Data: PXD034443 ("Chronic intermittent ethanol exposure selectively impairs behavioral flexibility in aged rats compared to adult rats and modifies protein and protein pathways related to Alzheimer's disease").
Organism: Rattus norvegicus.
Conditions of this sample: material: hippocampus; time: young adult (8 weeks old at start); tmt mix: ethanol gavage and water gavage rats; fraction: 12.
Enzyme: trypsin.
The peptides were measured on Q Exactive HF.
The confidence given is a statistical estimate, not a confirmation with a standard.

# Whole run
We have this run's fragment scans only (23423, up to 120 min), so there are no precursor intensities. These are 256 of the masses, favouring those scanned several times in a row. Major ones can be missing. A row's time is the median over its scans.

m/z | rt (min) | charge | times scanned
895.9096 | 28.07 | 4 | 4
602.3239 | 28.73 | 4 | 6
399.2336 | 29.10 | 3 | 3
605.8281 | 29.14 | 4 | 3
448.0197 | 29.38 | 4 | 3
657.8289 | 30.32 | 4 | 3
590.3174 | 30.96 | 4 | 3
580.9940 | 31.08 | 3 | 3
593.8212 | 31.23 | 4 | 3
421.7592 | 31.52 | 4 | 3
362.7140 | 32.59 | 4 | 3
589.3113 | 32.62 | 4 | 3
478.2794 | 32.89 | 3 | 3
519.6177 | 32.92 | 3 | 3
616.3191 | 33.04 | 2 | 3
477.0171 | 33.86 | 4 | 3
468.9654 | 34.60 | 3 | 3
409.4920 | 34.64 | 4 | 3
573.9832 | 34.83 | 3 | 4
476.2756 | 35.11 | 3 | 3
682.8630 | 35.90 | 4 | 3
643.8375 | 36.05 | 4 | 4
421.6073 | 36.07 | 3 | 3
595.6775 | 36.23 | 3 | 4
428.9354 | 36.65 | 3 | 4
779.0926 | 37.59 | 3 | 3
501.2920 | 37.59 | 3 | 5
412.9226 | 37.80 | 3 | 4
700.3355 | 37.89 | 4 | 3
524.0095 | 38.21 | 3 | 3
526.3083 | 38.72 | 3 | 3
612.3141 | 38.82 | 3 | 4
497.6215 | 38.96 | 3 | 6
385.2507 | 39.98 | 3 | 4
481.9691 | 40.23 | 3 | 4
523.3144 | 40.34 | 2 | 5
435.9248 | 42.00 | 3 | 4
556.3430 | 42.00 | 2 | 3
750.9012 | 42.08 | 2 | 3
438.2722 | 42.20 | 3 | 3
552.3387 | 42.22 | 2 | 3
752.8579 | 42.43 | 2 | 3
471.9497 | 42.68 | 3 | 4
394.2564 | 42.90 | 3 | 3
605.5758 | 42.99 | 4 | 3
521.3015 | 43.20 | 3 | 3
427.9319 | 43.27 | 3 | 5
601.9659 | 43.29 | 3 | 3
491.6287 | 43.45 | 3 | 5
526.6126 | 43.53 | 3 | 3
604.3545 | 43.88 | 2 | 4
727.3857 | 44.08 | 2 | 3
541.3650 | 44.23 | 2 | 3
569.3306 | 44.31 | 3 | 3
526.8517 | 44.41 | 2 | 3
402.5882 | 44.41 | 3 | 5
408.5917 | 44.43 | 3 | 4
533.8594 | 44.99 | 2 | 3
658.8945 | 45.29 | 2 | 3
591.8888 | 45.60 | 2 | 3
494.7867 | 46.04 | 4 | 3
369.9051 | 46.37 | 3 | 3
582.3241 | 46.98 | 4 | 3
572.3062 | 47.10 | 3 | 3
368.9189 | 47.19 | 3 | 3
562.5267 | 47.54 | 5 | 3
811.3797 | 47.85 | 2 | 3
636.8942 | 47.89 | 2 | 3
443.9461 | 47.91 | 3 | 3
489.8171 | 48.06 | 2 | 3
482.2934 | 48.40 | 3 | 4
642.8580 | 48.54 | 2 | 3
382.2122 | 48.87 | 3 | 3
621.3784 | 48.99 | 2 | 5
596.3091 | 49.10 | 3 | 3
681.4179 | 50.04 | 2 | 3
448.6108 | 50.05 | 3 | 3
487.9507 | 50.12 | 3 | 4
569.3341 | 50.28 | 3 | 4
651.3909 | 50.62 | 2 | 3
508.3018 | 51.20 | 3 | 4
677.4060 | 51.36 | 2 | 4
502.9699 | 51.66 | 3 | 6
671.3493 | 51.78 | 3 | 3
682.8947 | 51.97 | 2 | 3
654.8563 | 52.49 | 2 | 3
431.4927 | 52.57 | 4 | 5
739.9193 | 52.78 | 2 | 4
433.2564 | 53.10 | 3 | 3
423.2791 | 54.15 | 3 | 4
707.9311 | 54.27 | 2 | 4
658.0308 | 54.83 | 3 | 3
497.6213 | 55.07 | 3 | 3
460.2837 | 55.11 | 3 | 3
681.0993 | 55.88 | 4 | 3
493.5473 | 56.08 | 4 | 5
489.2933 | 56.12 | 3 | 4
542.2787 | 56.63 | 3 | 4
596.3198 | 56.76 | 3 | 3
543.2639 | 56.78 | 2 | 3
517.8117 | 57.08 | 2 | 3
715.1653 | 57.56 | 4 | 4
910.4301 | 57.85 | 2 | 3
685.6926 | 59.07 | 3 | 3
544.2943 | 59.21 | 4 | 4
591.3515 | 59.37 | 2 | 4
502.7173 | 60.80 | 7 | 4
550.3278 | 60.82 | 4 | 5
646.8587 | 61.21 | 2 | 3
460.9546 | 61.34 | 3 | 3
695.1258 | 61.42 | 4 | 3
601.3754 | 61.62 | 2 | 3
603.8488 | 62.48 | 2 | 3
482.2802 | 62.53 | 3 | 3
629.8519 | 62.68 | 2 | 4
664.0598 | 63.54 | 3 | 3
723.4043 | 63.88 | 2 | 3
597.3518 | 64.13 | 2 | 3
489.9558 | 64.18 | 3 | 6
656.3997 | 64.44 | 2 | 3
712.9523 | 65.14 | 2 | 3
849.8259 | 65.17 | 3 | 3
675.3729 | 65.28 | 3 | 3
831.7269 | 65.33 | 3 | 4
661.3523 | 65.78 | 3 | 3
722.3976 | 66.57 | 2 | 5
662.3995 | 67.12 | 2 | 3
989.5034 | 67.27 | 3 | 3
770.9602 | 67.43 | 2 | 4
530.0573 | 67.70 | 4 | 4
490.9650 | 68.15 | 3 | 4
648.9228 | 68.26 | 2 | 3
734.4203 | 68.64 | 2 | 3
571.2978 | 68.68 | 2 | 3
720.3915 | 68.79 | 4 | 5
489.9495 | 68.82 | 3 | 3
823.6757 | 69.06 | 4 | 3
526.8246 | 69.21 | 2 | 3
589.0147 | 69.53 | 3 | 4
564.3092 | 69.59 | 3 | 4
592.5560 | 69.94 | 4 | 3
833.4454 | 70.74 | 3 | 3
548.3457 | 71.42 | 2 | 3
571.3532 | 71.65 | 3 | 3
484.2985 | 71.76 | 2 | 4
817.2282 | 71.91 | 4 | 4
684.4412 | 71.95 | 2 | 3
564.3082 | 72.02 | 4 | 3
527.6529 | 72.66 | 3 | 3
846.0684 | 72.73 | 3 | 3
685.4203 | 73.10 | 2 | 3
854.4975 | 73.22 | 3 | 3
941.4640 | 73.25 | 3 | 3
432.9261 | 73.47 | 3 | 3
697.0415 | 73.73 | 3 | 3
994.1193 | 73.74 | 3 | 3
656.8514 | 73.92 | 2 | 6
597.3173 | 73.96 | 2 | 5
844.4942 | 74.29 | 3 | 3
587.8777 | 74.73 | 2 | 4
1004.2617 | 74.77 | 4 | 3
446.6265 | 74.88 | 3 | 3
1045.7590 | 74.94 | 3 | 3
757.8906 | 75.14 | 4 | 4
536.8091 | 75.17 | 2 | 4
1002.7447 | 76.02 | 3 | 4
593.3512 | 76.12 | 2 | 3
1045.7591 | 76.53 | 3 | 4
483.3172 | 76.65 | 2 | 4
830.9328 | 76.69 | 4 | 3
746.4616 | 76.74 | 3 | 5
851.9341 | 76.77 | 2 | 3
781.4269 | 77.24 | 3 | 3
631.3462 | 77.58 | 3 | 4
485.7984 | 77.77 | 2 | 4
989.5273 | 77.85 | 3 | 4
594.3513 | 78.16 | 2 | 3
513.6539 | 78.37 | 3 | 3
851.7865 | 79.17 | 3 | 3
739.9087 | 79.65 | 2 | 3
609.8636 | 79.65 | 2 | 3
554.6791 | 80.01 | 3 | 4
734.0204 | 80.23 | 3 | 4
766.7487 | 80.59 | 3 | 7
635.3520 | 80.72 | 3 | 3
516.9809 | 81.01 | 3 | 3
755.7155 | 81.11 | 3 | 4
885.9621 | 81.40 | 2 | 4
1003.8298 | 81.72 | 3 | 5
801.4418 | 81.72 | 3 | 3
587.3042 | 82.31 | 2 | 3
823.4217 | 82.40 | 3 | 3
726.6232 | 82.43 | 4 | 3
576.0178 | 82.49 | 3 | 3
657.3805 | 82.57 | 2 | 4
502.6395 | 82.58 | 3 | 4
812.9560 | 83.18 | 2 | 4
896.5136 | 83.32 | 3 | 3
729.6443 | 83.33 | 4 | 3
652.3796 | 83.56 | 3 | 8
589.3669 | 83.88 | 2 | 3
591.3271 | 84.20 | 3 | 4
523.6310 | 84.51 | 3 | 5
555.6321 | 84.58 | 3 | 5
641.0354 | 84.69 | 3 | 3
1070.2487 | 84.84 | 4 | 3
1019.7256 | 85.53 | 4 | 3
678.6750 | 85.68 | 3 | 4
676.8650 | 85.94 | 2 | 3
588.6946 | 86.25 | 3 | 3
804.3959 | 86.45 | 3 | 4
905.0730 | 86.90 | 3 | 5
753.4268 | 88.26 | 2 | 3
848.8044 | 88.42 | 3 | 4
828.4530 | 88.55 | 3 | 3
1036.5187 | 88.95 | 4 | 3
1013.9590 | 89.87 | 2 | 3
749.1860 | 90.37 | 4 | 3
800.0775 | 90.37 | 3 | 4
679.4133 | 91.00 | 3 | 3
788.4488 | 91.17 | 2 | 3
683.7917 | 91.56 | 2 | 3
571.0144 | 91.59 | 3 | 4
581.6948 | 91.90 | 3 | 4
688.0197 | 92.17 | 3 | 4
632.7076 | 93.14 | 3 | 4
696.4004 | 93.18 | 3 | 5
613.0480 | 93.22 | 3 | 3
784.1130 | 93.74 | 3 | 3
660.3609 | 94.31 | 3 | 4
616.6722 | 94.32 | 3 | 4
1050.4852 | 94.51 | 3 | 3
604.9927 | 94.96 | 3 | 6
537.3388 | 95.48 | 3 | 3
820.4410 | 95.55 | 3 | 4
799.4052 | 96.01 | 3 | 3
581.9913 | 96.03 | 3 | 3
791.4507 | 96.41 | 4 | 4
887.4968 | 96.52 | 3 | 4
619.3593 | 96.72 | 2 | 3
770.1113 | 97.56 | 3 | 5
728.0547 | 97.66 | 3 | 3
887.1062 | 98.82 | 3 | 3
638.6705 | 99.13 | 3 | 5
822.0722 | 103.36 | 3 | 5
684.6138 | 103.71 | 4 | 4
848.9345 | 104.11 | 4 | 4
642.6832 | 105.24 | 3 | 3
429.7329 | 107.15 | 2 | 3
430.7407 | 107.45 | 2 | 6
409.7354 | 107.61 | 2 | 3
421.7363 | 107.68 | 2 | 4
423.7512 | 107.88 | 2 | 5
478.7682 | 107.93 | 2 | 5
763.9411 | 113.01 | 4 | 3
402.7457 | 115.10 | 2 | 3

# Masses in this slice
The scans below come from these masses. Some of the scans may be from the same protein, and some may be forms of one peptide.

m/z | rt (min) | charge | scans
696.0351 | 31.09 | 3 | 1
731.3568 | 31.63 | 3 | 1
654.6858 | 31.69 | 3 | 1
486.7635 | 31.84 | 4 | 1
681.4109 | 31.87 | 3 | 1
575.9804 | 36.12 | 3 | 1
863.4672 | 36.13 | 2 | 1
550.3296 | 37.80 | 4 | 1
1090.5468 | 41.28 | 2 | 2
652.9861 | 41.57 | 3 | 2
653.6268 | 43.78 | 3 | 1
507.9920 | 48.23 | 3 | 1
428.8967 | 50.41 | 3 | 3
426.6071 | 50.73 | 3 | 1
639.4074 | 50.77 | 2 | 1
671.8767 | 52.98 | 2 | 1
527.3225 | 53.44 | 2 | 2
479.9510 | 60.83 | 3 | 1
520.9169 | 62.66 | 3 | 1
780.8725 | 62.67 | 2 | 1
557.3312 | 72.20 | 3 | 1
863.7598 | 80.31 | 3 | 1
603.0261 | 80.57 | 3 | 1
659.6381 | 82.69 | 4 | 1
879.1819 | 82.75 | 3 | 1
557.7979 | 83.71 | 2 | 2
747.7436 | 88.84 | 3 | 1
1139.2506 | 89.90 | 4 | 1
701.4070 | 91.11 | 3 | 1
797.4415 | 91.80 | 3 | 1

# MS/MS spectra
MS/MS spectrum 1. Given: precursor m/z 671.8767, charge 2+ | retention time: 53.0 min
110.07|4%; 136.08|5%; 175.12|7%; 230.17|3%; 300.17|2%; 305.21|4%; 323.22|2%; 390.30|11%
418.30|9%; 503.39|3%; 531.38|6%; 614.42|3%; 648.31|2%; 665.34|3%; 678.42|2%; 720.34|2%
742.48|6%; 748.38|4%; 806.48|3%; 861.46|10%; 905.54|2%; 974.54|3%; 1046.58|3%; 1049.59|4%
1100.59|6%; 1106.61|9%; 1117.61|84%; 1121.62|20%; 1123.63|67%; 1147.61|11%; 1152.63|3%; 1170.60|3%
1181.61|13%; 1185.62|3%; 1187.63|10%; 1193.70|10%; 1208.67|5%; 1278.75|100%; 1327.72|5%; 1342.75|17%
Rank 1: (+304.21)-ILM(+15.99)QYQAR (high, 90%)
From: Ras/Rap GTPase-activating protein SynGAP (Syngap1, Q9QUH6)
Fragment annotation:
  1342.75 precursor
  390.30 a1
  861.46 y7-CH4SO
  418.30 b1
  175.12 y1
  531.38 b2
  742.48 b4-CH4SO
  136.08 immonium Y
  305.21 cleaved tag
  748.38 y6-CH4SO
  665.34 y5
  614.42 b3-CH4SO
  806.48 b4
  503.39 a2
  648.31 y5-NH3
  905.54 b5-CH4SO
  678.42 b3

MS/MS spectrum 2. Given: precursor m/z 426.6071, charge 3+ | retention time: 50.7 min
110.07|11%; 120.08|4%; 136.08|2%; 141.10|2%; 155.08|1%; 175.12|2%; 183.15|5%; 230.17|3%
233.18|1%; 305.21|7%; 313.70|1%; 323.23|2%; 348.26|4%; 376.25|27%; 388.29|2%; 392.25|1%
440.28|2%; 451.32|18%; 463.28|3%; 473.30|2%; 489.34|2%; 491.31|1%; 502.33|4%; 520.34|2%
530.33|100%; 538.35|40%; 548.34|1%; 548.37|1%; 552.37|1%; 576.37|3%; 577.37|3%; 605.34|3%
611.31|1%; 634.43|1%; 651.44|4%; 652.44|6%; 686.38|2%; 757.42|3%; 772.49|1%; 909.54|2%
Rank 1: (+304.21)-APGPLSK(+304.21) (very high, 98%)
From: Transcription intermediary factor 1-beta (Trim28, O08629)
Fragment annotation:
  530.33 b3
  538.35 y2
  376.25 b1
  451.32 y1
  305.21 cleaved tag
  502.33 a3
  651.44 y3
  348.26 a1
  473.30 b2
  520.34 y2-H2O
  155.08 internal PG

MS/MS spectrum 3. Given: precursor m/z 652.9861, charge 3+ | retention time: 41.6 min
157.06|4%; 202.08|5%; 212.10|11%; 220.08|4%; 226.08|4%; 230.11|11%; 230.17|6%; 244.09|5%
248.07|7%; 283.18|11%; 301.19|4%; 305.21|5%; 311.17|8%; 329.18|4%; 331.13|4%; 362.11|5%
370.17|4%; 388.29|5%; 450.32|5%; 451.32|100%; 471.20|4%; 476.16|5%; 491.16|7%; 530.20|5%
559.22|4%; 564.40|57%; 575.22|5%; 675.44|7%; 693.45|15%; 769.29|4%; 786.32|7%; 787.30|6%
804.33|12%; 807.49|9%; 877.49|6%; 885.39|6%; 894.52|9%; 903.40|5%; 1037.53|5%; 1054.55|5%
Rank 1: AGTVC(+57.02)SGNGVC(+57.02)SNELK(+304.21) (very high, 99%)
From: ADAM metallopeptidase domain 22 (Adam22, A0A8I5Y6E8)
Fragment annotation:
  451.32 y1
  564.40 y2
  693.45 y3
  804.33 b9
  212.10 b3-H2O
  230.11 b3
  807.49 y4
  894.52 y5
  311.17 b4-H2O
  491.16 internal C(+57.02)SNE
  786.32 b9-H2O
  675.44 y3-H2O
  248.07 internal C(+57.02)S
  885.39 b10-H2O
  787.30 b9-NH3
  877.49 y5-NH3
  202.08 internal SN
  244.09 internal NE
  903.40 b10
  1054.55 y6
  362.11 internal C(+57.02)SN
  305.21 cleaved tag
  1037.53 y6-NH3
  331.13 internal SNE
  220.08 internal C(+57.02)S-CO
  301.19 a4
  471.20 b5-H2O
  226.08 internal NE-H2O
  329.18 b4

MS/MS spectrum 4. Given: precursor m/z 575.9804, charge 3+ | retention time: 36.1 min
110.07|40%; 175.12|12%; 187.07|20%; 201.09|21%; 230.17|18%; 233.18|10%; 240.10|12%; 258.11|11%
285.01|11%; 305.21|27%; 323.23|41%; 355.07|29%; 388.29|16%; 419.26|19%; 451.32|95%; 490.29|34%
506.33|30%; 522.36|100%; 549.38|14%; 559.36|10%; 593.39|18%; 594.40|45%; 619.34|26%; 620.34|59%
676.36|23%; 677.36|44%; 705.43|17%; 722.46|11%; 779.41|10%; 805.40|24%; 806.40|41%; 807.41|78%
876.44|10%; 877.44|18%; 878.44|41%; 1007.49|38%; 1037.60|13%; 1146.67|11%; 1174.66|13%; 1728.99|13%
Rank 1: (+304.21)-NAEGEAEQAAK(+304.21) (very high, 99%)
From: Interleukin-1 receptor accessory protein (Il1rap, D1M8S3)
Fragment annotation:
  522.36 y2
  451.32 y1
  490.29 b2
  305.21 cleaved tag
  619.34 b3
  805.40 b5
  676.36 b4
  419.26 b1
  593.39 y3
  240.10 internal AEG-H2O
  258.11 internal AEG
  876.44 b6

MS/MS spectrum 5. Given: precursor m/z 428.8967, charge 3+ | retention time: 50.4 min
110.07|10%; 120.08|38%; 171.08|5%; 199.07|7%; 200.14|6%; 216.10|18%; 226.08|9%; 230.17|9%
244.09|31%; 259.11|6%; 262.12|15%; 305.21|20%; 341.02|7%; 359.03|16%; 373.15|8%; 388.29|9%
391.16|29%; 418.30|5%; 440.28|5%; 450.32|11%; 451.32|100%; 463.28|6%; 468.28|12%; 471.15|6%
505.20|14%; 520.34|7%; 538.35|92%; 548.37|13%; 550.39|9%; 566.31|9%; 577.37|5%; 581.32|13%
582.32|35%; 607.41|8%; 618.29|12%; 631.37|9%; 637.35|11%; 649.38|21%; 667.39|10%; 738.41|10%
Rank 1: NEFNLESK(+304.21) (very high, 99%)
From: Ras-related protein Rab-11A (Rab11a, P62494) (or a close relative)
Fragment annotation:
  451.32 y1
  538.35 y2
  120.08 immonium F
  244.09 b2
  391.16 b3
  649.38 y3-H2O
  305.21 cleaved tag
  216.10 a2
  262.12 internal FN
  505.20 b4
  618.29 b5
  667.39 y3
  226.08 b2-H2O
  373.15 b3-H2O
  520.34 y2-H2O

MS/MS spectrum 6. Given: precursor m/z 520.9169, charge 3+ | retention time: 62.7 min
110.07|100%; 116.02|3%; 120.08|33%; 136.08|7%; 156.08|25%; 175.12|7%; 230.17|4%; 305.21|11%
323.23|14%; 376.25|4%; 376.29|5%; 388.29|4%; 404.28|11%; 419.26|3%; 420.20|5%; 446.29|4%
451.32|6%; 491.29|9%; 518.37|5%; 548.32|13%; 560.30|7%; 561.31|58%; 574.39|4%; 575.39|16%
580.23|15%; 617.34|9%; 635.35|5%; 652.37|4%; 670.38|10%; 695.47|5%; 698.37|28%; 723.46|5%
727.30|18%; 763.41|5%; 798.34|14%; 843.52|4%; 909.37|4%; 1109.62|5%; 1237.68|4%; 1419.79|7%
Rank 1: (+304.21)-WGSQAFC(+57.02)NMR (very high, 99%)
From: Cytoplasmic aconitate hydratase (Aco1, Q63270)
Fragment annotation:
  120.08 immonium F
  727.30 y5
  580.23 y4
  798.34 y6
  548.32 b2
  305.21 cleaved tag
  617.34 b3-H2O
  491.29 b1
  175.12 y1
  763.41 b4
  635.35 b3
  420.20 y3
  909.37 y7-NH3

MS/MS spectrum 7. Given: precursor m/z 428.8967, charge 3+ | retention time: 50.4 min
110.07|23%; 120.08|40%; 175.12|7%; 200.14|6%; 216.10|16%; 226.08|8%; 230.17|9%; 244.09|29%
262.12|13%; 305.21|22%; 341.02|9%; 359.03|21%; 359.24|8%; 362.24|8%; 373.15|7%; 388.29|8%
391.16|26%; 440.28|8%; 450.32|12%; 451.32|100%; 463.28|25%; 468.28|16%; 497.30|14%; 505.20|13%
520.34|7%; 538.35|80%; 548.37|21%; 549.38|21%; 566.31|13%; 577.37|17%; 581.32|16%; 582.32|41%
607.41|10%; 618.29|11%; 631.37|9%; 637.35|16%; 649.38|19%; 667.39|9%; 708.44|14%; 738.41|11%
Same precursor as scan 5 and at about the same time. Shared peaks include that scan's b2, b3, b4, b5, y1, y2 and y3.
Rank 1: NEFNLESK(+304.21) (very high, 99%)
From: Ras-related protein Rab-11A (Rab11a, P62494) (or a close relative)
Fragment annotation:
  451.32 y1
  538.35 y2
  120.08 immonium F
  244.09 b2
  391.16 b3
  305.21 cleaved tag
  649.38 y3-H2O
  216.10 a2
  262.12 internal FN
  505.20 b4
  618.29 b5
  667.39 y3
  226.08 b2-H2O
  373.15 b3-H2O
  520.34 y2-H2O

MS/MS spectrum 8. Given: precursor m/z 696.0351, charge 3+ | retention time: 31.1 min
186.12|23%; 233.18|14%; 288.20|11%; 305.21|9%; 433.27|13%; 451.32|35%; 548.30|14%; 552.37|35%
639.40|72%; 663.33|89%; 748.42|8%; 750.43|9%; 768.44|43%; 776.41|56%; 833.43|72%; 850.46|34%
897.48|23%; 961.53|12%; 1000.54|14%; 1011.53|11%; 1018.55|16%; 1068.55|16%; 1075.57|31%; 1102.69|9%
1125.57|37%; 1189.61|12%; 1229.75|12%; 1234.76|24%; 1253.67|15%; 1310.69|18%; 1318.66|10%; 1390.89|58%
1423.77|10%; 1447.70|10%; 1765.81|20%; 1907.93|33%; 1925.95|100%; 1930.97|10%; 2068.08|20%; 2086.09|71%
Rank 1: QDDLGK(+304.21)GGNEESTK(+304.21) (very high, 99%)
From: Superoxide dismutase [Cu-Zn] (Sod1, P07632)
Fragment annotation:
  639.40 y3
  2086.09 precursor
  768.44 y4
  1125.57 y8
  451.32 y1
  552.37 y2
  1075.57 b8
  897.48 y5
  1018.55 b7
  1068.55 y7
  1000.54 b7-H2O
  961.53 b6
  1189.61 b9
  1011.53 y6
  1318.66 b10
  1447.70 b11
  750.43 y4-H2O
  305.21 cleaved tag

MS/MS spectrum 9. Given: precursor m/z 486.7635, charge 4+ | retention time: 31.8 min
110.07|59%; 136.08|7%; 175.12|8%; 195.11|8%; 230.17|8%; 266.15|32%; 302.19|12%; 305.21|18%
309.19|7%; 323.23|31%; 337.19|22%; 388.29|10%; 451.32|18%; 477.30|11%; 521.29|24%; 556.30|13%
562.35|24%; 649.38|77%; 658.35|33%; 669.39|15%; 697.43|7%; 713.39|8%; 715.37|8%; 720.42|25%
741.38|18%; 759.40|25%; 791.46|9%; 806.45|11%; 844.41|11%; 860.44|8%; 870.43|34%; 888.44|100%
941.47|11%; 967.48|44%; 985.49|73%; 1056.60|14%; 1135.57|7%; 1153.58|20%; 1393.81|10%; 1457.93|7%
Rank 1: (+304.21)-SEHTEPPAAADT(-18.01)K(+304.21) (low, 60%) or (+304.21)-SEHTEPPAAAD(-18.01)TK(+304.21) (very low, 25%)
From: Na(+)/H(+) exchange regulatory cofactor NHE-RF1 (Nherf1, Q9JJ19)
Fragment annotation (first sequence):
  888.44 b5
  649.38 y3
  985.49 b6
  110.07 immonium H
  967.48 b6-H2O
  870.43 b5-H2O
  658.35 b3
  266.15 internal PPA
  720.42 y4
  759.40 b4
  521.29 b2
  337.19 internal PPAA
  1153.58 b8
  741.38 b4-H2O
  451.32 y1
  305.21 cleaved tag
  1056.60 y8
  791.46 y5
  860.44 a5
  195.11 internal PP
  1135.57 b8-H2O

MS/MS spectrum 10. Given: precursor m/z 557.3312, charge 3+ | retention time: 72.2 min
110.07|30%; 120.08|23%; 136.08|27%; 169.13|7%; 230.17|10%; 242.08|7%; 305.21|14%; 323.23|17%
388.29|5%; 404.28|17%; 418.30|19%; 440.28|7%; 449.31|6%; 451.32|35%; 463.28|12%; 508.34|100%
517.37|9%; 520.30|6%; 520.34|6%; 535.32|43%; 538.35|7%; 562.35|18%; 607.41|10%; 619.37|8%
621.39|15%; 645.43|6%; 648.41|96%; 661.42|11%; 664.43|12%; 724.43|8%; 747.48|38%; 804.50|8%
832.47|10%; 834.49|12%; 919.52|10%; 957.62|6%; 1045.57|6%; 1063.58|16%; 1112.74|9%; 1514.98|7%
Rank 1: (+304.21)-VMLVGDSGVGK(+304.21) (very high, 99%)
From: Ras-related protein Rab-26 (Rab26, P51156)
Fragment annotation:
  508.34 y2
  648.41 b3
  535.32 b2
  747.48 b4
  451.32 y1
  404.28 b1
  1063.58 b8
  305.21 cleaved tag
  664.43 y4
  919.52 b6
  607.41 y3
  804.50 b5
  1045.57 b8-H2O

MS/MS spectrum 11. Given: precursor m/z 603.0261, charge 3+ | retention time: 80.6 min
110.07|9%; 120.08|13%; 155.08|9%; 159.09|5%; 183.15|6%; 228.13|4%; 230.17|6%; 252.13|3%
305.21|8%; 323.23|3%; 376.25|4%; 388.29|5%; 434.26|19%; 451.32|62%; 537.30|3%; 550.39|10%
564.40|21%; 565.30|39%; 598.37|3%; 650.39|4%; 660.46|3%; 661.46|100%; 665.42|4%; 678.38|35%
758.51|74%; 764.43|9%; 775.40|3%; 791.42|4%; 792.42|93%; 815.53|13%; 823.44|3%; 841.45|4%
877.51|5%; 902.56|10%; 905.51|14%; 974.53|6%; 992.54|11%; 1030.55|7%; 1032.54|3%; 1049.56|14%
Rank 1: (+304.21)-EMLNISGPPLK(+304.21) (very high, 99%)
From: Cytosol aminopeptidase (Lap3, Q68FS4)
Fragment annotation:
  661.46 y3
  792.42 b4
  758.51 y4
  451.32 y1
  565.30 b2
  678.38 b3
  564.40 y2
  434.26 b1
  905.51 b5
  1049.56 b7
  815.53 y5
  992.54 b6
  902.56 y6
  155.08 internal GP
  764.43 a4
  305.21 cleaved tag
  974.53 b6-H2O
  877.51 a5
  650.39 a3
  228.13 internal LN
  1032.54 b7-NH3
  775.40 b4-NH3
  537.30 a2
  252.13 internal GPP

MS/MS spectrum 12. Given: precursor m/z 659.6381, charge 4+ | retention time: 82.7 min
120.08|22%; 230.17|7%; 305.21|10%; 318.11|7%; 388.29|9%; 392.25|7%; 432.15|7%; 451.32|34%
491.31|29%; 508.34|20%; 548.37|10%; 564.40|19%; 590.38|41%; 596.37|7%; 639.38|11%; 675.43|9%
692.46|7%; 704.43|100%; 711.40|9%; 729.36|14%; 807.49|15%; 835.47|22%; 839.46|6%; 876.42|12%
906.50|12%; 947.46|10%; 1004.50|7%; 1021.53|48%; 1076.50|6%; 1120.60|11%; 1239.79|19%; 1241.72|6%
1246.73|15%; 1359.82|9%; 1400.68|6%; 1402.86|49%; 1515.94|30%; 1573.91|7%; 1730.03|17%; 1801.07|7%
Rank 1: (+304.21)-SVVNMADVIYK(+304.21)DQLK(+304.21) (very high, 99%)
From: ADAM metallopeptidase domain 22 (Adam22, A0A8I5Y6E8)
Fragment annotation:
  704.43 b4
  1402.86 y6
  1021.53 b7
  590.38 b3
  451.32 y1
  1515.94 y7
  491.31 b2
  835.47 b5
  564.40 y2
  1239.79 y5
  1730.03 y9
  807.49 y4
  906.50 b6
  1120.60 b8
  305.21 cleaved tag
  711.40 internal YK(+304.21)D
  675.43 y3-NH3
  692.46 y3
  1801.07 y10
  318.11 internal MAD
  1004.50 b7-NH3
  432.15 internal NMAD
  596.37 internal YK(+304.21)
  392.25 b1
  839.46 internal YK(+304.21)DQ

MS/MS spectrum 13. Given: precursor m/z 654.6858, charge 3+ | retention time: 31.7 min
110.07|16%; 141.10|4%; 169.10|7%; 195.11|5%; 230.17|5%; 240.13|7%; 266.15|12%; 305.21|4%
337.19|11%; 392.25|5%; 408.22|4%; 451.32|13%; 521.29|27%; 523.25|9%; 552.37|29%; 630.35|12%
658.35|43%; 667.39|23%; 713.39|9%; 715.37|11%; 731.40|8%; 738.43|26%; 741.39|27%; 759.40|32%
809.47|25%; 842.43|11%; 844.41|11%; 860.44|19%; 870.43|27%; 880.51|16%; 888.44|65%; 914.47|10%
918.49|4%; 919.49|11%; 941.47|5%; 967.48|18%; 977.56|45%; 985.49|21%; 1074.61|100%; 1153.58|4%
Rank 1: (+304.21)-SEHTEPPAAADTK(+304.21) (very high, 99%)
From: Na(+)/H(+) exchange regulatory cofactor NHE-RF1 (Nherf1, Q9JJ19)
Fragment annotation:
  1074.61 y8
  888.44 b5
  977.56 y7
  658.35 b3
  759.40 b4
  552.37 y2
  741.39 b4-H2O
  870.43 b5-H2O
  521.29 b2
  738.43 y4
  809.47 y5
  667.39 y3
  985.49 b6
  860.44 a5
  967.48 b6-H2O
  880.51 y6
  110.07 immonium H
  451.32 y1
  266.15 internal PPA
  630.35 a3
  337.19 internal PPAA
  523.25 internal PPAAAD
  731.40 a4
  169.10 internal PA
  240.13 internal PAA
  392.25 b1
  195.11 internal PP
  141.10 internal PA-CO
  1153.58 b8
  305.21 cleaved tag
  408.22 internal PPAAA

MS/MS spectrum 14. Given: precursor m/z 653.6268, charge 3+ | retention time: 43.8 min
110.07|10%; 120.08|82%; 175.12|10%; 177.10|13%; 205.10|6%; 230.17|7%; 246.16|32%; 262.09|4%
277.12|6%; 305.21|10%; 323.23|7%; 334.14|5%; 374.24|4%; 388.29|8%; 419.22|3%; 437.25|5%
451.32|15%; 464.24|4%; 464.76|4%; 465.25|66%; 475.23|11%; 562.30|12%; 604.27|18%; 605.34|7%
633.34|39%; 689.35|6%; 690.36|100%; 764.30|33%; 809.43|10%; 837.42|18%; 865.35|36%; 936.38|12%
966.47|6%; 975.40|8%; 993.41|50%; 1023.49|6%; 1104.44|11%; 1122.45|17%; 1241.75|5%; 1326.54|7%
Rank 1: (+304.21)-C(+57.02)PAGFEGATC(+57.02)ENDAR (very high, 99%)
From: Neurogenic locus notch homolog protein 1 (Notch1, Q07008)
Fragment annotation:
  690.36 b4
  120.08 immonium F
  465.25 b1
  993.41 y9
  633.34 b3
  865.35 y7
  764.30 y6
  246.16 y2
  837.42 b5
  604.27 y5
  1122.45 y10
  177.10 internal GF-CO
  562.30 b2
  936.38 y8
  1104.44 y10-H2O
  475.23 y4
  175.12 y1
  305.21 cleaved tag
  809.43 a5
  975.40 y9-H2O
  605.34 a3
  1326.54 y12
  966.47 b6
  205.10 internal GF
  1023.49 b7
  277.12 internal FE
  437.25 a1
  334.14 internal GFE
  262.09 internal TC(+57.02)

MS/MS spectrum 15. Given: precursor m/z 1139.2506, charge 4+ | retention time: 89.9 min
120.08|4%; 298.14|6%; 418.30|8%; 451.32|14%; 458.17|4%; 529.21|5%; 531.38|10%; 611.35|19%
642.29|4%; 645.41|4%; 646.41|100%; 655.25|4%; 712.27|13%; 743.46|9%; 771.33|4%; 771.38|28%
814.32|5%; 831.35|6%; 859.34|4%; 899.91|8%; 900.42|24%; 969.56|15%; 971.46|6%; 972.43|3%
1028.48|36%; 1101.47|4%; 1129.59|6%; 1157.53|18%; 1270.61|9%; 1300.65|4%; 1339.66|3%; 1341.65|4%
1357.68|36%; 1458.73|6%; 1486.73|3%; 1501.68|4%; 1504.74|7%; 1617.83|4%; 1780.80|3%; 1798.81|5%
Rank 1: (+304.21)-LLDPPEC(+57.02)GNGFIETGEEC(+57.02)DC(+57.02)GTPAEC(+57.02)ALEGAEC(+57.02)C(+57.02)K(+304.21) (very high, 99%)
From: ADAM metallopeptidase domain 22 (Adam22, A0A8I5Y6E8)
Fragment annotation:
  646.41 b3
  1028.48 y6
  1357.68 b10
  771.38 y3
  900.42 y4
  611.35 y2
  1157.53 y7
  969.56 b6
  451.32 y1
  531.38 b2
  743.46 b4
  1270.61 y8
  418.30 b1
  899.91 y13++
  1504.74 b11
  971.46 y5
  298.14 internal PAE
  1129.59 b7
  1798.81 y13
  529.21 internal PAEC(+57.02)A
  642.29 internal PAEC(+57.02)AL
  655.25 internal PPEC(+57.02)GN
  1300.65 b9
  1341.65 y9
  1501.68 y10
  120.08 immonium F
  1617.83 b12
  458.17 internal PAEC(+57.02)
  1780.80 y13-H2O
  1339.66 b10-H2O
  1486.73 b11-H2O

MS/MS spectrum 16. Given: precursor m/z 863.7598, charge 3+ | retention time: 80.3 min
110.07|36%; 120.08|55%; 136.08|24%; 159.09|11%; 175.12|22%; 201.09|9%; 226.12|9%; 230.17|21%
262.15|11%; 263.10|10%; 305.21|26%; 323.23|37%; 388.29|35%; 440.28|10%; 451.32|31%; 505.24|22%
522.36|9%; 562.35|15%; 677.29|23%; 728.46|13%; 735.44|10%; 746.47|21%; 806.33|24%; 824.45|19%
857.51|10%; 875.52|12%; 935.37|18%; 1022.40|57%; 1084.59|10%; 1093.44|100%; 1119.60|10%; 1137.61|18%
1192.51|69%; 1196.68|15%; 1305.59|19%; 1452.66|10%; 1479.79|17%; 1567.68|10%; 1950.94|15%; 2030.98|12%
Rank 1: EALK(+304.21)EFDFLVASEEGDNESR (very high, 99%)
From: Striatin (Strn, P70483)
Fragment annotation:
  1093.44 y10
  1192.51 y11
  1022.40 y9
  120.08 immonium F
  305.21 cleaved tag
  806.33 y7
  677.29 y6
  175.12 y1
  505.24 y4
  746.47 b4
  1305.59 y12
  824.45 internal K(+304.21)EFD
  1137.61 b7
  935.37 y8
  1479.79 b10-NH3
  562.35 internal K(+304.21)E
  728.46 b4-H2O
  875.52 b5
  262.15 y2
  1119.60 b7-H2O
  857.51 b5-H2O
  1567.68 y14
  1452.66 y13
  263.10 internal FD
  201.09 b2

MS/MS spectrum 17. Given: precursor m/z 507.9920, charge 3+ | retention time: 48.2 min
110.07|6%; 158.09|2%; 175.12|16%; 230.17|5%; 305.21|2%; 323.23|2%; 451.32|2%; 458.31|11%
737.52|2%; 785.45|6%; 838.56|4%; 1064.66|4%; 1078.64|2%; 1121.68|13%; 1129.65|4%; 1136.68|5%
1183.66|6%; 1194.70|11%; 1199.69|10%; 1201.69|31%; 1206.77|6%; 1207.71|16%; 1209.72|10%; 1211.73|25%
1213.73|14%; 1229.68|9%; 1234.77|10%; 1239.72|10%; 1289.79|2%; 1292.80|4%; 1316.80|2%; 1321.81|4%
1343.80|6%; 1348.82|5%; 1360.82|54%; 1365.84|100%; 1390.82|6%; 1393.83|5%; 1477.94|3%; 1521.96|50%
Rank 1: (+304.21)-K(+304.21)TPEGLLR (high, 90%)
From: Leucine rich adaptor protein 1 (Lurap1, D4A8G3)
Fragment annotation:
  1521.96 precursor
  175.12 y1
  1121.68 b5
  458.31 y4
  1234.77 b6
  1206.77 a6
  785.45 y7
  1064.66 b4
  838.56 b2
  305.21 cleaved tag
  737.52 b1
  158.09 y1-NH3

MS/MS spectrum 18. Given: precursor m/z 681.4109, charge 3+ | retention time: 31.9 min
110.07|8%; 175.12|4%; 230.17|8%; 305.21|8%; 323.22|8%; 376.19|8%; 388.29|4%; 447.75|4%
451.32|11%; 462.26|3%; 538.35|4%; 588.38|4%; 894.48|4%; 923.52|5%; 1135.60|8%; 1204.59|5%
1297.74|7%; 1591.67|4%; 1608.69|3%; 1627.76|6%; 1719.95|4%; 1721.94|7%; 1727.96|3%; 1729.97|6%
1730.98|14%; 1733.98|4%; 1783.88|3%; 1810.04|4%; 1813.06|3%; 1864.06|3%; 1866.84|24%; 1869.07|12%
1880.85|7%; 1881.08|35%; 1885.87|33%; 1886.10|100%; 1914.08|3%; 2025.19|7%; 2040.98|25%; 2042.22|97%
Rank 1: (+304.21)-AVK(+304.21)PN(+0.98)K(+304.21)DNSR (moderate, 70%) or something else (very low, 30%)
From: Ras/Rap GTPase-activating protein SynGAP (Syngap1, Q9QUH6), if the peptide is right
Fragment annotation:
  2042.22 precursor
  1135.60 y7
  305.21 cleaved tag
  376.19 y3
  923.52 y5
  175.12 y1
  462.26 y5++

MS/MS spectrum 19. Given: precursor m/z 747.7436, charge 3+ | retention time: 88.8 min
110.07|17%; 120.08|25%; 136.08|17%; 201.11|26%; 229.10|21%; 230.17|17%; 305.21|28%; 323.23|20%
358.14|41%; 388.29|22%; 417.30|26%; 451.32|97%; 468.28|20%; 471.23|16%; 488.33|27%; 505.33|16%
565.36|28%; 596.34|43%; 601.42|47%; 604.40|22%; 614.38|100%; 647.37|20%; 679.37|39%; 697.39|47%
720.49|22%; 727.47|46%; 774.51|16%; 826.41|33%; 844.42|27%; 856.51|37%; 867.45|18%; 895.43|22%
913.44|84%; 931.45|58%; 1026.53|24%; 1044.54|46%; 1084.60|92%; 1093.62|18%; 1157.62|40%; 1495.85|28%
Rank 1: (+304.21)-YQTM(+15.99)SILPMELYK(+304.21) (very high, 99%)
From: Ras/Rap GTPase-activating protein SynGAP (Syngap1, Q9QUH6)
Fragment annotation:
  614.38 y2
  451.32 y1
  1084.60 y6
  913.44 b5-H2O
  931.45 b5
  697.39 b3
  727.47 y3
  1044.54 b6
  596.34 b2
  358.14 internal PME
  1157.62 b7
  679.37 b3-H2O
  856.51 y4
  826.41 b4-H2O
  305.21 cleaved tag
  844.42 b4
  201.11 internal PM-CO
  1026.53 b6-H2O
  229.10 internal PM
  468.28 b1
  867.45 b5-CH4SO
  1093.62 b7-CH4SO
  136.08 immonium Y
  471.23 internal LPME

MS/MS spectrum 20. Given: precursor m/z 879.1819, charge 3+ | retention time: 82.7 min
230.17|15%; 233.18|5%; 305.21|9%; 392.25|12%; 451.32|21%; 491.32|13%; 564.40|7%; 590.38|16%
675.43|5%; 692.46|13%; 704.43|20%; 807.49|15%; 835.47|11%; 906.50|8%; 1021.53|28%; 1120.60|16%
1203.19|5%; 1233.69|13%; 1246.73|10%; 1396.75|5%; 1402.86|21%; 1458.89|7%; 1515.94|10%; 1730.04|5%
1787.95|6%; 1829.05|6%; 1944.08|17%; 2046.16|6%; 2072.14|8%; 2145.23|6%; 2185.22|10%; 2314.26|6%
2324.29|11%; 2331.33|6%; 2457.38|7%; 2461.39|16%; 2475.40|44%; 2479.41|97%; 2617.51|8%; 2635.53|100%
The same neutral mass as scan 12, at another charge and at about the same time. The peaks in common include that scan's b8, y1, y2, y3, y4, y6, y7 and y9.
Rank 1: (+304.21)-SVVNMADVIYK(+304.21)DQLK(+304.21) (very high, 99%)
From: ADAM metallopeptidase domain 22 (Adam22, A0A8I5Y6E8)
Fragment annotation:
  2635.53 precursor
  1021.53 b7
  451.32 y1
  1402.86 y6
  704.43 b4
  1944.08 b12
  1120.60 b8
  590.38 b3
  807.49 y4
  491.32 b2
  1233.69 b9
  692.46 y3
  392.25 b1
  835.47 b5
  1515.94 y7
  2185.22 b14
  305.21 cleaved tag
  906.50 b6
  2072.14 b13
  564.40 y2
  2046.16 y12
  2145.23 y13
  1829.05 b11
  1730.04 y9
  675.43 y3-NH3
  1396.75 b10

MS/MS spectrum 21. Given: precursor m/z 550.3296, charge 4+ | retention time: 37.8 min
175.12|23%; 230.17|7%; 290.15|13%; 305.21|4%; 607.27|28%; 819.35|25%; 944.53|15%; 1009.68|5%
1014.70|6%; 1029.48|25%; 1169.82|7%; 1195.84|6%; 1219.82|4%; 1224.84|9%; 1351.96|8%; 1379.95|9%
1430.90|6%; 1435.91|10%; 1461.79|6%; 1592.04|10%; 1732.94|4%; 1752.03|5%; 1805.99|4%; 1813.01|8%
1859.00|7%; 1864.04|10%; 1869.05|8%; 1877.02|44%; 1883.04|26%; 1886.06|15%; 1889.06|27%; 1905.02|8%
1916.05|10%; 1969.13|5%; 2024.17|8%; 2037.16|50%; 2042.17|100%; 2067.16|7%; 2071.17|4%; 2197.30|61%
Rank 1: (+304.21)-K(+304.21)K(+304.21)PLPDTSEDR (very high, 99%)
From: Striatin (Strn, P70483)
Fragment annotation:
  607.27 y5
  819.35 y7
  1029.48 y9
  175.12 y1
  290.15 y2
  1592.04 b6
  1379.95 b4
  2024.17 b10
  1351.96 a4
  1169.82 b2
  1461.79 y10
  305.21 cleaved tag

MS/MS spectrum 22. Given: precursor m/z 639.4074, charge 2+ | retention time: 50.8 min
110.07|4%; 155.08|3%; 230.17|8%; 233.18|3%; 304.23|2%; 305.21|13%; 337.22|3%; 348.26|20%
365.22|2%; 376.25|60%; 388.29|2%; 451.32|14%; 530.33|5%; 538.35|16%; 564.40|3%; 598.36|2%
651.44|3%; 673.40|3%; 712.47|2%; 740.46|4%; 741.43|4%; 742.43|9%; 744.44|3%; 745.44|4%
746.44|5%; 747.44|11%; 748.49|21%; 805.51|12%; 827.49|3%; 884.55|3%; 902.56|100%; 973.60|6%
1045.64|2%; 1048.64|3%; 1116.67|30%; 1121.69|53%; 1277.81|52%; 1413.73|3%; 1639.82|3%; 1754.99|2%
The same neutral mass as scan 2, in a different charge state and at about the same time. Shared peaks include scan 2's b1, b3, y1, y2 and y3.
Rank 1: (+304.21)-APGPLSK(+304.21) (very high, 99%)
From: Transcription intermediary factor 1-beta (Trim28, O08629)
Fragment annotation:
  902.56 y6
  376.25 b1
  1277.81 precursor
  748.49 y4
  348.26 a1
  538.35 y2
  451.32 y1
  305.21 cleaved tag
  805.51 y5
  530.33 b3
  740.46 b5
  884.55 y6-H2O
  155.08 internal PG
  651.44 y3
  827.49 b6
  712.47 a5
  365.22 internal PGPL

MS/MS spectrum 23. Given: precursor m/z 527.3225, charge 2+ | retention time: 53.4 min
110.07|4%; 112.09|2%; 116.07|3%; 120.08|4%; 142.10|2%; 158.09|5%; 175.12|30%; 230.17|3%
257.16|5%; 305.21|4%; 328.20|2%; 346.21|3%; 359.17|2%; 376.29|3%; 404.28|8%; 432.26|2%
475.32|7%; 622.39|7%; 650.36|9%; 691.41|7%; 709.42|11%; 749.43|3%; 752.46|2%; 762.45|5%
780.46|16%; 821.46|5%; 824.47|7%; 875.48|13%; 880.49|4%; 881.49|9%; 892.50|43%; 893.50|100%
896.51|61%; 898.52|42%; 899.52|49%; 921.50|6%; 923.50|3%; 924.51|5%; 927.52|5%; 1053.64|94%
Rank 1: (+304.21)-VAFSAVR (very high, 99%)
From: Similar to cerebellin 4 (Cbln4, A6KKW1)
Fragment annotation:
  1053.64 precursor
  175.12 y1
  780.46 b5
  709.42 b4
  650.36 y6
  404.28 b1
  475.32 b2
  622.39 b3
  691.41 b4-H2O
  158.09 y1-NH3
  257.16 y2-NH3
  762.45 b5-H2O
  120.08 immonium F
  305.21 cleaved tag
  376.29 a1
  752.46 a5
  432.26 y4
  112.09 immonium R-NH3
  328.20 y3-NH3

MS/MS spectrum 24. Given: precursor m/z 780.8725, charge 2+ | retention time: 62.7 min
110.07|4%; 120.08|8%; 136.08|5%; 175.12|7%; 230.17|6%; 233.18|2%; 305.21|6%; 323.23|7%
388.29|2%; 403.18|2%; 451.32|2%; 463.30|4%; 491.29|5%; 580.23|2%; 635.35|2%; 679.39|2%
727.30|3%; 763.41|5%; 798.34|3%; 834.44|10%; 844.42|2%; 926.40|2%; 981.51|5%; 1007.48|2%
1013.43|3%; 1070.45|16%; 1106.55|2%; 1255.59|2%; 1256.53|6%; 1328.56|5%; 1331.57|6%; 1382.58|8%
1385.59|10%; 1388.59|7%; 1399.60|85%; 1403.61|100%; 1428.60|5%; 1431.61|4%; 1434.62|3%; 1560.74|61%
The same neutral mass as scan 6, in a different charge state and at about the same time. Shared peaks include that scan's b1, b3, b4, y1, y4, y5 and y6.
Rank 1: (+304.21)-WGSQAFC(+57.02)NMR (very high, 99%)
From: Cytoplasmic aconitate hydratase (Aco1, Q63270)
Fragment annotation:
  1560.74 precursor
  1070.45 y9
  834.44 b5
  120.08 immonium F
  175.12 y1
  305.21 cleaved tag
  763.41 b4
  491.29 b1
  981.51 b6
  463.30 a1
  798.34 y6
  1013.43 y8
  727.30 y5
  926.40 y7
  403.18 y3-NH3
  635.35 b3
  580.23 y4
  1255.59 b8

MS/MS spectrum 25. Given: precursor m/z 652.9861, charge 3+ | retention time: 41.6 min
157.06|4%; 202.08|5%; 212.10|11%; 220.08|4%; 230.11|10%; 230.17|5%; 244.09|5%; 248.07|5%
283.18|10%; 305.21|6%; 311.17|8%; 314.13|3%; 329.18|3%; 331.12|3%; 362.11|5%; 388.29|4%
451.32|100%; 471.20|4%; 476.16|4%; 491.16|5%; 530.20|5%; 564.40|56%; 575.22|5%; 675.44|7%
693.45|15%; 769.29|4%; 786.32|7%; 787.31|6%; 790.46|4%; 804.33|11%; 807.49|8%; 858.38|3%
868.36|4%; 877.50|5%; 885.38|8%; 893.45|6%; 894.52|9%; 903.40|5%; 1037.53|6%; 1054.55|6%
Same precursor as scan 3 and at about the same time. Recurring here: scan 3's b9, b10, y1, y2, y3, y4, y5 and y6.
Rank 1: AGTVC(+57.02)SGNGVC(+57.02)SNELK(+304.21) (very high, 99%)
From: ADAM metallopeptidase domain 22 (Adam22, A0A8I5Y6E8)
Fragment annotation:
  451.32 y1
  564.40 y2
  693.45 y3
  804.33 b9
  212.10 b3-H2O
  230.11 b3
  894.52 y5
  885.38 b10-H2O
  311.17 b4-H2O
  807.49 y4
  786.32 b9-H2O
  675.44 y3-H2O
  1037.53 y6-NH3
  787.31 b9-NH3
  305.21 cleaved tag
  1054.55 y6
  877.50 y5-NH3
  491.16 internal C(+57.02)SNE
  903.40 b10
  248.07 internal C(+57.02)S
  202.08 internal SN
  362.11 internal C(+57.02)SN
  244.09 internal NE
  471.20 b5-H2O
  220.08 internal C(+57.02)S-CO
  790.46 y4-NH3
  329.18 b4
  331.12 internal SNE

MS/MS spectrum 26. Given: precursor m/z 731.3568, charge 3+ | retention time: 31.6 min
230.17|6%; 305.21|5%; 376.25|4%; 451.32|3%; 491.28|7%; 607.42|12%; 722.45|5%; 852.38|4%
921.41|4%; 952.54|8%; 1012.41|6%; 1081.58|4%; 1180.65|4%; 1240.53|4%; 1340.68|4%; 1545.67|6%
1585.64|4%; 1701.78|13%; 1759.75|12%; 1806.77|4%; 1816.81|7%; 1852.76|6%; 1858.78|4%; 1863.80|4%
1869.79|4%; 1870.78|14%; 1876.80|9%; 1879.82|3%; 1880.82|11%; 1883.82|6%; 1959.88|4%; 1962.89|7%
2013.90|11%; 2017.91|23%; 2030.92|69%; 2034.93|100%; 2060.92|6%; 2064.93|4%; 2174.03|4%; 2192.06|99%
Rank 1: (+304.21)-ADC(+57.02)SNC(+57.02)VETEDRK(+304.21) (very high, 99%)
From: RNA binding protein fox-1 homolog 1 (Rbfox1, A0A8I5ZK82)
Fragment annotation:
  2192.06 precursor
  1701.78 y11
  607.42 y2
  952.54 y5
  491.28 b2
  1816.81 y12
  1012.41 b6
  722.45 y3
  305.21 cleaved tag
  1081.58 y6
  376.25 b1
  852.38 b5
  1240.53 b8
  1340.68 y8
  1585.64 b11
  1180.65 y7
  451.32 y1

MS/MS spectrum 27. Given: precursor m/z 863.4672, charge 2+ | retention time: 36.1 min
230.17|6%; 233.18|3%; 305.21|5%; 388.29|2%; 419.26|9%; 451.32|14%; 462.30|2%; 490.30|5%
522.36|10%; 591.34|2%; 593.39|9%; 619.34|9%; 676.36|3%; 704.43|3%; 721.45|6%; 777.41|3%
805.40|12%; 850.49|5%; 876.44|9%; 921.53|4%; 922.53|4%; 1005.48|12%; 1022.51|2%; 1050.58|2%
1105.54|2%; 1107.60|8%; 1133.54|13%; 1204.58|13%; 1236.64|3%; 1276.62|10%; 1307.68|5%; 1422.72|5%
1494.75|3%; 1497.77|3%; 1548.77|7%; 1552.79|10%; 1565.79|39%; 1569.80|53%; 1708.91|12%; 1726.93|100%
The same neutral mass as scan 4, in a different charge state and at about the same time. Shared peaks include that scan's b2, b3, b4, b5, b6, y1, y2 and y3.
Rank 1: (+304.21)-NAEGEAEQAAK(+304.21) (very high, 99%)
From: Interleukin-1 receptor accessory protein (Il1rap, D1M8S3)
Fragment annotation:
  451.32 y1
  1133.54 b8
  1204.58 b9
  1005.48 b7
  805.40 b5
  522.36 y2
  419.26 b1
  593.39 y3
  876.44 b6
  619.34 b3
  1107.60 y8
  721.45 y4
  850.49 y5
  305.21 cleaved tag
  1307.68 y10
  490.30 b2
  922.53 y6 isotope
  921.53 y6
  1236.64 y9
  676.36 b4
  777.41 a5
  704.43 y4-NH3
  462.30 a2
  1105.54 a8
  591.34 a3
  1050.58 y7

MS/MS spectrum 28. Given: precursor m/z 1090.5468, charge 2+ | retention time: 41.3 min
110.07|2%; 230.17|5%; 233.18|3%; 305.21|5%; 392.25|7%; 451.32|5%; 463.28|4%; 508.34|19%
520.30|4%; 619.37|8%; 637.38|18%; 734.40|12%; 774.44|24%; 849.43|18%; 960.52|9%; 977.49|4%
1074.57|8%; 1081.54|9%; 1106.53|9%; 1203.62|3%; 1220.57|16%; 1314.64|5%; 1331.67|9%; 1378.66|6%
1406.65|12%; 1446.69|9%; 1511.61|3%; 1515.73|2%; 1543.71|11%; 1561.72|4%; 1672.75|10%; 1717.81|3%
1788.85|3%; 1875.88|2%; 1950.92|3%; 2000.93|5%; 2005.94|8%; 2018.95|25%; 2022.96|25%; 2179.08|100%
Rank 1: (+304.21)-SAGVDDQENWHEGK(+304.21) (very high, 99%)
From: Cytosol aminopeptidase (Lap3, Q68FS4)
Fragment annotation:
  774.44 y4
  508.34 y2
  637.38 y3
  849.43 b6
  1220.57 b9
  1406.65 b10
  734.40 b5
  1543.71 b11
  1672.75 b12
  1446.69 y9
  1106.53 b8
  960.52 y5
  1081.54 precursor-H2O++
  1331.67 y8
  619.37 b4
  1074.57 y6
  392.25 b1
  1378.66 a10
  1314.64 y8-NH3
  451.32 y1
  305.21 cleaved tag
  977.49 b7
  1561.72 y10
  463.28 b2
  520.30 b3
  1203.62 y7
  1717.81 y12
  1788.85 y13
  110.07 immonium H

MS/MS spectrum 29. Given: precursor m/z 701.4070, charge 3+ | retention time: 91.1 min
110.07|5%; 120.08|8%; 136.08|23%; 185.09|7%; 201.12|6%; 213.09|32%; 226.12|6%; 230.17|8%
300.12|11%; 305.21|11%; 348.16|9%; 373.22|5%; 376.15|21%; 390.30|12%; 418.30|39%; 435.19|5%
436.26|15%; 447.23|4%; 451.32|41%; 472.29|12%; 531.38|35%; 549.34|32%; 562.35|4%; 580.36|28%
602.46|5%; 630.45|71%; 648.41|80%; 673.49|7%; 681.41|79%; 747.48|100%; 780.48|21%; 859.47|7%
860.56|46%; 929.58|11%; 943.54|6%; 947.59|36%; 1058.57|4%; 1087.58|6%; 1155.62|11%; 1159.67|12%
Rank 1: (+304.21)-MIVVLSPDYVTEK(+304.21) (very high, 99%)
From: Interleukin-1 receptor accessory protein (Il1rap, D1M8S3)
Fragment annotation:
  747.48 b4
  648.41 b3
  681.41 y3
  860.56 b5
  451.32 y1
  947.59 b6
  549.34 b2
  213.09 internal PD
  580.36 y2
  136.08 immonium Y
  376.15 internal PDY
  780.48 y4
  436.26 b1
  1159.67 b8
  1155.62 y7
  305.21 cleaved tag
  300.12 internal SPD
  929.58 b6-H2O
  185.09 internal SP
  943.54 y5
  201.12 internal LS
  562.35 y2-H2O
  1058.57 y6

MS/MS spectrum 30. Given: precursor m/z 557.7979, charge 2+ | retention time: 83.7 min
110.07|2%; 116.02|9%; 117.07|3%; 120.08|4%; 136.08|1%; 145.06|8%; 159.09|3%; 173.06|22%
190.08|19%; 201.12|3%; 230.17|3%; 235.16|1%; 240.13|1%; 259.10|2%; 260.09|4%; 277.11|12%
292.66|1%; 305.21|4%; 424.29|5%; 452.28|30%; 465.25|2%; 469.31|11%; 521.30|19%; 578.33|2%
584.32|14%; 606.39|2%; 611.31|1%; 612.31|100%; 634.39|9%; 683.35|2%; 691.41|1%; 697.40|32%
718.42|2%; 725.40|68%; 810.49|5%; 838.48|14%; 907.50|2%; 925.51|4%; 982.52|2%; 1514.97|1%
Rank 1: (+304.21)-FC(+57.02)IISGN (very high, 99%)
From: Ras/Rap GTPase-activating protein SynGAP (Syngap1, Q9QUH6)
Fragment annotation:
  612.31 b2
  725.40 b3
  697.40 a3
  452.28 b1
  173.06 y2-NH3
  190.08 y2
  838.48 b4
  584.32 a2
  277.11 y3
  145.06 internal SG
  424.29 a1
  810.49 a4
  925.51 b5
  305.21 cleaved tag
  120.08 immonium F
  260.09 y3-NH3
  117.07 internal SG-CO
  201.12 internal IS
  907.50 b5-H2O
  259.10 y3-H2O

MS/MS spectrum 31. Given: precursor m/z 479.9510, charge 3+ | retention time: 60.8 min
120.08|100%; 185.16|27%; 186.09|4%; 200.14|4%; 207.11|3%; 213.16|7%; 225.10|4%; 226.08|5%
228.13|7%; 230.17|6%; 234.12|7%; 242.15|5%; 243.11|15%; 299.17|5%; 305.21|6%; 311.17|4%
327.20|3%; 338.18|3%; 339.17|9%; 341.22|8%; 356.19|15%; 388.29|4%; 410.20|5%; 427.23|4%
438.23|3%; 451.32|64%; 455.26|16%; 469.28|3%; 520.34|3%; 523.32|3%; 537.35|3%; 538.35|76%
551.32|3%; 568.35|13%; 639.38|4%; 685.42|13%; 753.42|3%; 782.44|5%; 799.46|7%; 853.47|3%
Rank 1: VIQNLANFSK(+304.21) (very high, 99%)
From: Ras/Rap GTPase-activating protein SynGAP (Syngap1, Q9QUH6)
Fragment annotation:
  120.08 immonium F
  538.35 y2
  451.32 y1
  185.16 a2
  455.26 b4
  243.11 internal QN
  356.19 internal IQN
  685.42 y3
  568.35 b5
  341.22 b3
  799.46 y4
  213.16 b2
  228.13 internal NL
  305.21 cleaved tag
  299.17 internal NLA
  242.15 internal IQ
  782.44 y4-NH3
  186.09 internal AN
  200.14 internal NL-CO
  427.23 internal QNLA
  639.38 b6
  438.23 b4-NH3
  469.28 internal IQNL
  520.34 y2-H2O
  753.42 b7
  853.47 y5-NH3
  551.32 b5-NH3

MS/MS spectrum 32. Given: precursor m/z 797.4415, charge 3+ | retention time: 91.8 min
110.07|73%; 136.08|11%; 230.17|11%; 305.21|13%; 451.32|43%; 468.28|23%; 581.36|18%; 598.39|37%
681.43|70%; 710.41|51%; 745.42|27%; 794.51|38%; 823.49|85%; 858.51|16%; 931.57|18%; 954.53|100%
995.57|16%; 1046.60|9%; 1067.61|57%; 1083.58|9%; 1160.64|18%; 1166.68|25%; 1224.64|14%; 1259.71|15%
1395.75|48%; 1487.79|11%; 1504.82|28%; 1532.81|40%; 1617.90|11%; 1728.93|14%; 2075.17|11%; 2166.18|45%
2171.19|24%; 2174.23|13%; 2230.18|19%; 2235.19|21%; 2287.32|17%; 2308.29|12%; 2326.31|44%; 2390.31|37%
Rank 1: (+304.21)-YIELMIVNDHLM(+15.99)FK(+304.21) (very high, 99%)
From: ADAM metallopeptidase domain 22 (Adam22, A0A8I5Y6E8)
Fragment annotation:
  954.53 b5
  823.49 b4
  110.07 immonium H
  681.43 y3-CH4SO
  1067.61 b6
  710.41 b3
  1395.75 b9
  451.32 y1
  1532.81 b10
  794.51 y4-CH4SO
  598.39 y2
  2390.31 precursor
  1504.82 a10
  745.42 y3
  1166.68 b7
  468.28 b1
  931.57 y5-CH4SO
  1160.64 y7-CH4SO
  581.36 b2
  995.57 y5
  858.51 y4
  1259.71 y8-CH4SO
  1224.64 y7
  1728.93 b12-CH4SO
  305.21 cleaved tag
  136.08 immonium Y
  1046.60 y6-CH4SO

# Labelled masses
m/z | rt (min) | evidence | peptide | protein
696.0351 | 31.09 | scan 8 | QDDLGK(+304.21)GGNEESTK(+304.21) | Sod1
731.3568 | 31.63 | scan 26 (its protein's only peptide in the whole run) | (+304.21)-ADC(+57.02)SNC(+57.02)VETEDRK(+304.21) | Rbfox1 (rests on one peptide)
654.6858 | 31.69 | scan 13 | (+304.21)-SEHTEPPAAADTK(+304.21) | Nherf1
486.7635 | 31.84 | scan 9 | (+304.21)-SEHTEPPAAADT(-18.01)K(+304.21) (site uncertain) | Nherf1
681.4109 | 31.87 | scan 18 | (+304.21)-AVK(+304.21)PN(+0.98)K(+304.21)DNSR (uncertain) | Syngap1, if the peptide is right
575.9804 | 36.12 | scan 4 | (+304.21)-NAEGEAEQAAK(+304.21) | Il1rap
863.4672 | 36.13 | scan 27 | (+304.21)-NAEGEAEQAAK(+304.21) | Il1rap
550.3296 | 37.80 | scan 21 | (+304.21)-K(+304.21)K(+304.21)PLPDTSEDR | Strn
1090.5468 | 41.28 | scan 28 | (+304.21)-SAGVDDQENWHEGK(+304.21) | Lap3
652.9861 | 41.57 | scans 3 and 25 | AGTVC(+57.02)SGNGVC(+57.02)SNELK(+304.21) | Adam22
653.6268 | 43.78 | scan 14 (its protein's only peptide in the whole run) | (+304.21)-C(+57.02)PAGFEGATC(+57.02)ENDAR | Notch1 (rests on one peptide)
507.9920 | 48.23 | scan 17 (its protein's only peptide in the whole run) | (+304.21)-K(+304.21)TPEGLLR | Lurap1 (rests on one peptide)
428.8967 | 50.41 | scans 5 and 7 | NEFNLESK(+304.21) | Rab11a (or a close relative)
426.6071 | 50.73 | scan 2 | (+304.21)-APGPLSK(+304.21) | Trim28
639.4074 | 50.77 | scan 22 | (+304.21)-APGPLSK(+304.21) | Trim28
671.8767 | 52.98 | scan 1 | (+304.21)-ILM(+15.99)QYQAR | Syngap1
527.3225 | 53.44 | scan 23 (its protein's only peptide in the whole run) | (+304.21)-VAFSAVR | Cbln4 (rests on one peptide)
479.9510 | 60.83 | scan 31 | VIQNLANFSK(+304.21) | Syngap1
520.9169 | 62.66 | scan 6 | (+304.21)-WGSQAFC(+57.02)NMR | Aco1
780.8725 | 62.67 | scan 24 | (+304.21)-WGSQAFC(+57.02)NMR | Aco1
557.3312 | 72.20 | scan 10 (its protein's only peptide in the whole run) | (+304.21)-VMLVGDSGVGK(+304.21) | Rab26 (rests on one peptide)
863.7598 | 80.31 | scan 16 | EALK(+304.21)EFDFLVASEEGDNESR | Strn
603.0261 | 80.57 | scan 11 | (+304.21)-EMLNISGPPLK(+304.21) | Lap3
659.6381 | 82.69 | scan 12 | (+304.21)-SVVNMADVIYK(+304.21)DQLK(+304.21) | Adam22
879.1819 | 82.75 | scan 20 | (+304.21)-SVVNMADVIYK(+304.21)DQLK(+304.21) | Adam22
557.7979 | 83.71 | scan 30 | (+304.21)-FC(+57.02)IISGN | Syngap1
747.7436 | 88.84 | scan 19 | (+304.21)-YQTM(+15.99)SILPMELYK(+304.21) | Syngap1
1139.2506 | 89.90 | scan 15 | (+304.21)-LLDPPEC(+57.02)GNGFIETGEEC(+57.02)DC(+57.02)GTPAEC(+57.02)ALEGAEC(+57.02)C(+57.02)K(+304.21) | Adam22
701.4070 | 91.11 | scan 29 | (+304.21)-MIVVLSPDYVTEK(+304.21) | Il1rap
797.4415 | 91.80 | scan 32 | (+304.21)-YIELMIVNDHLM(+15.99)FK(+304.21) | Adam22

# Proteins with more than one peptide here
- Scans 1, 19, 30 and 31: 4 peptides of Ras/Rap GTPase-activating protein SynGAP (Syngap1, Q9QUH6). These scans cover residues 48-54, 406-418, 629-638 and 1233-1240 of its 1308 residues. Scan 18 may belong here too.
- Scans 3, 12, 15, 20, 25 and 32: 4 peptides of ADAM metallopeptidase domain 22 (Adam22, A0A8I5Y6E8). These scans cover residues 237-250, 265-279, 438-472 and 681-696 of its 967 residues.
- Scans 4, 27 and 29: 2 peptides of Interleukin-1 receptor accessory protein (Il1rap, D1M8S3). These scans cover residues 336-346 and 464-476 of its 685 residues.
- Scans 11 and 28: 2 peptides of Cytosol aminopeptidase (Lap3, Q68FS4). These scans cover residues 69-79 and 105-118 of its 519 residues.
- Scans 16 and 21: 2 peptides of Striatin (Strn, P70483). These scans cover residues 269-279 and 283-302 of its 780 residues.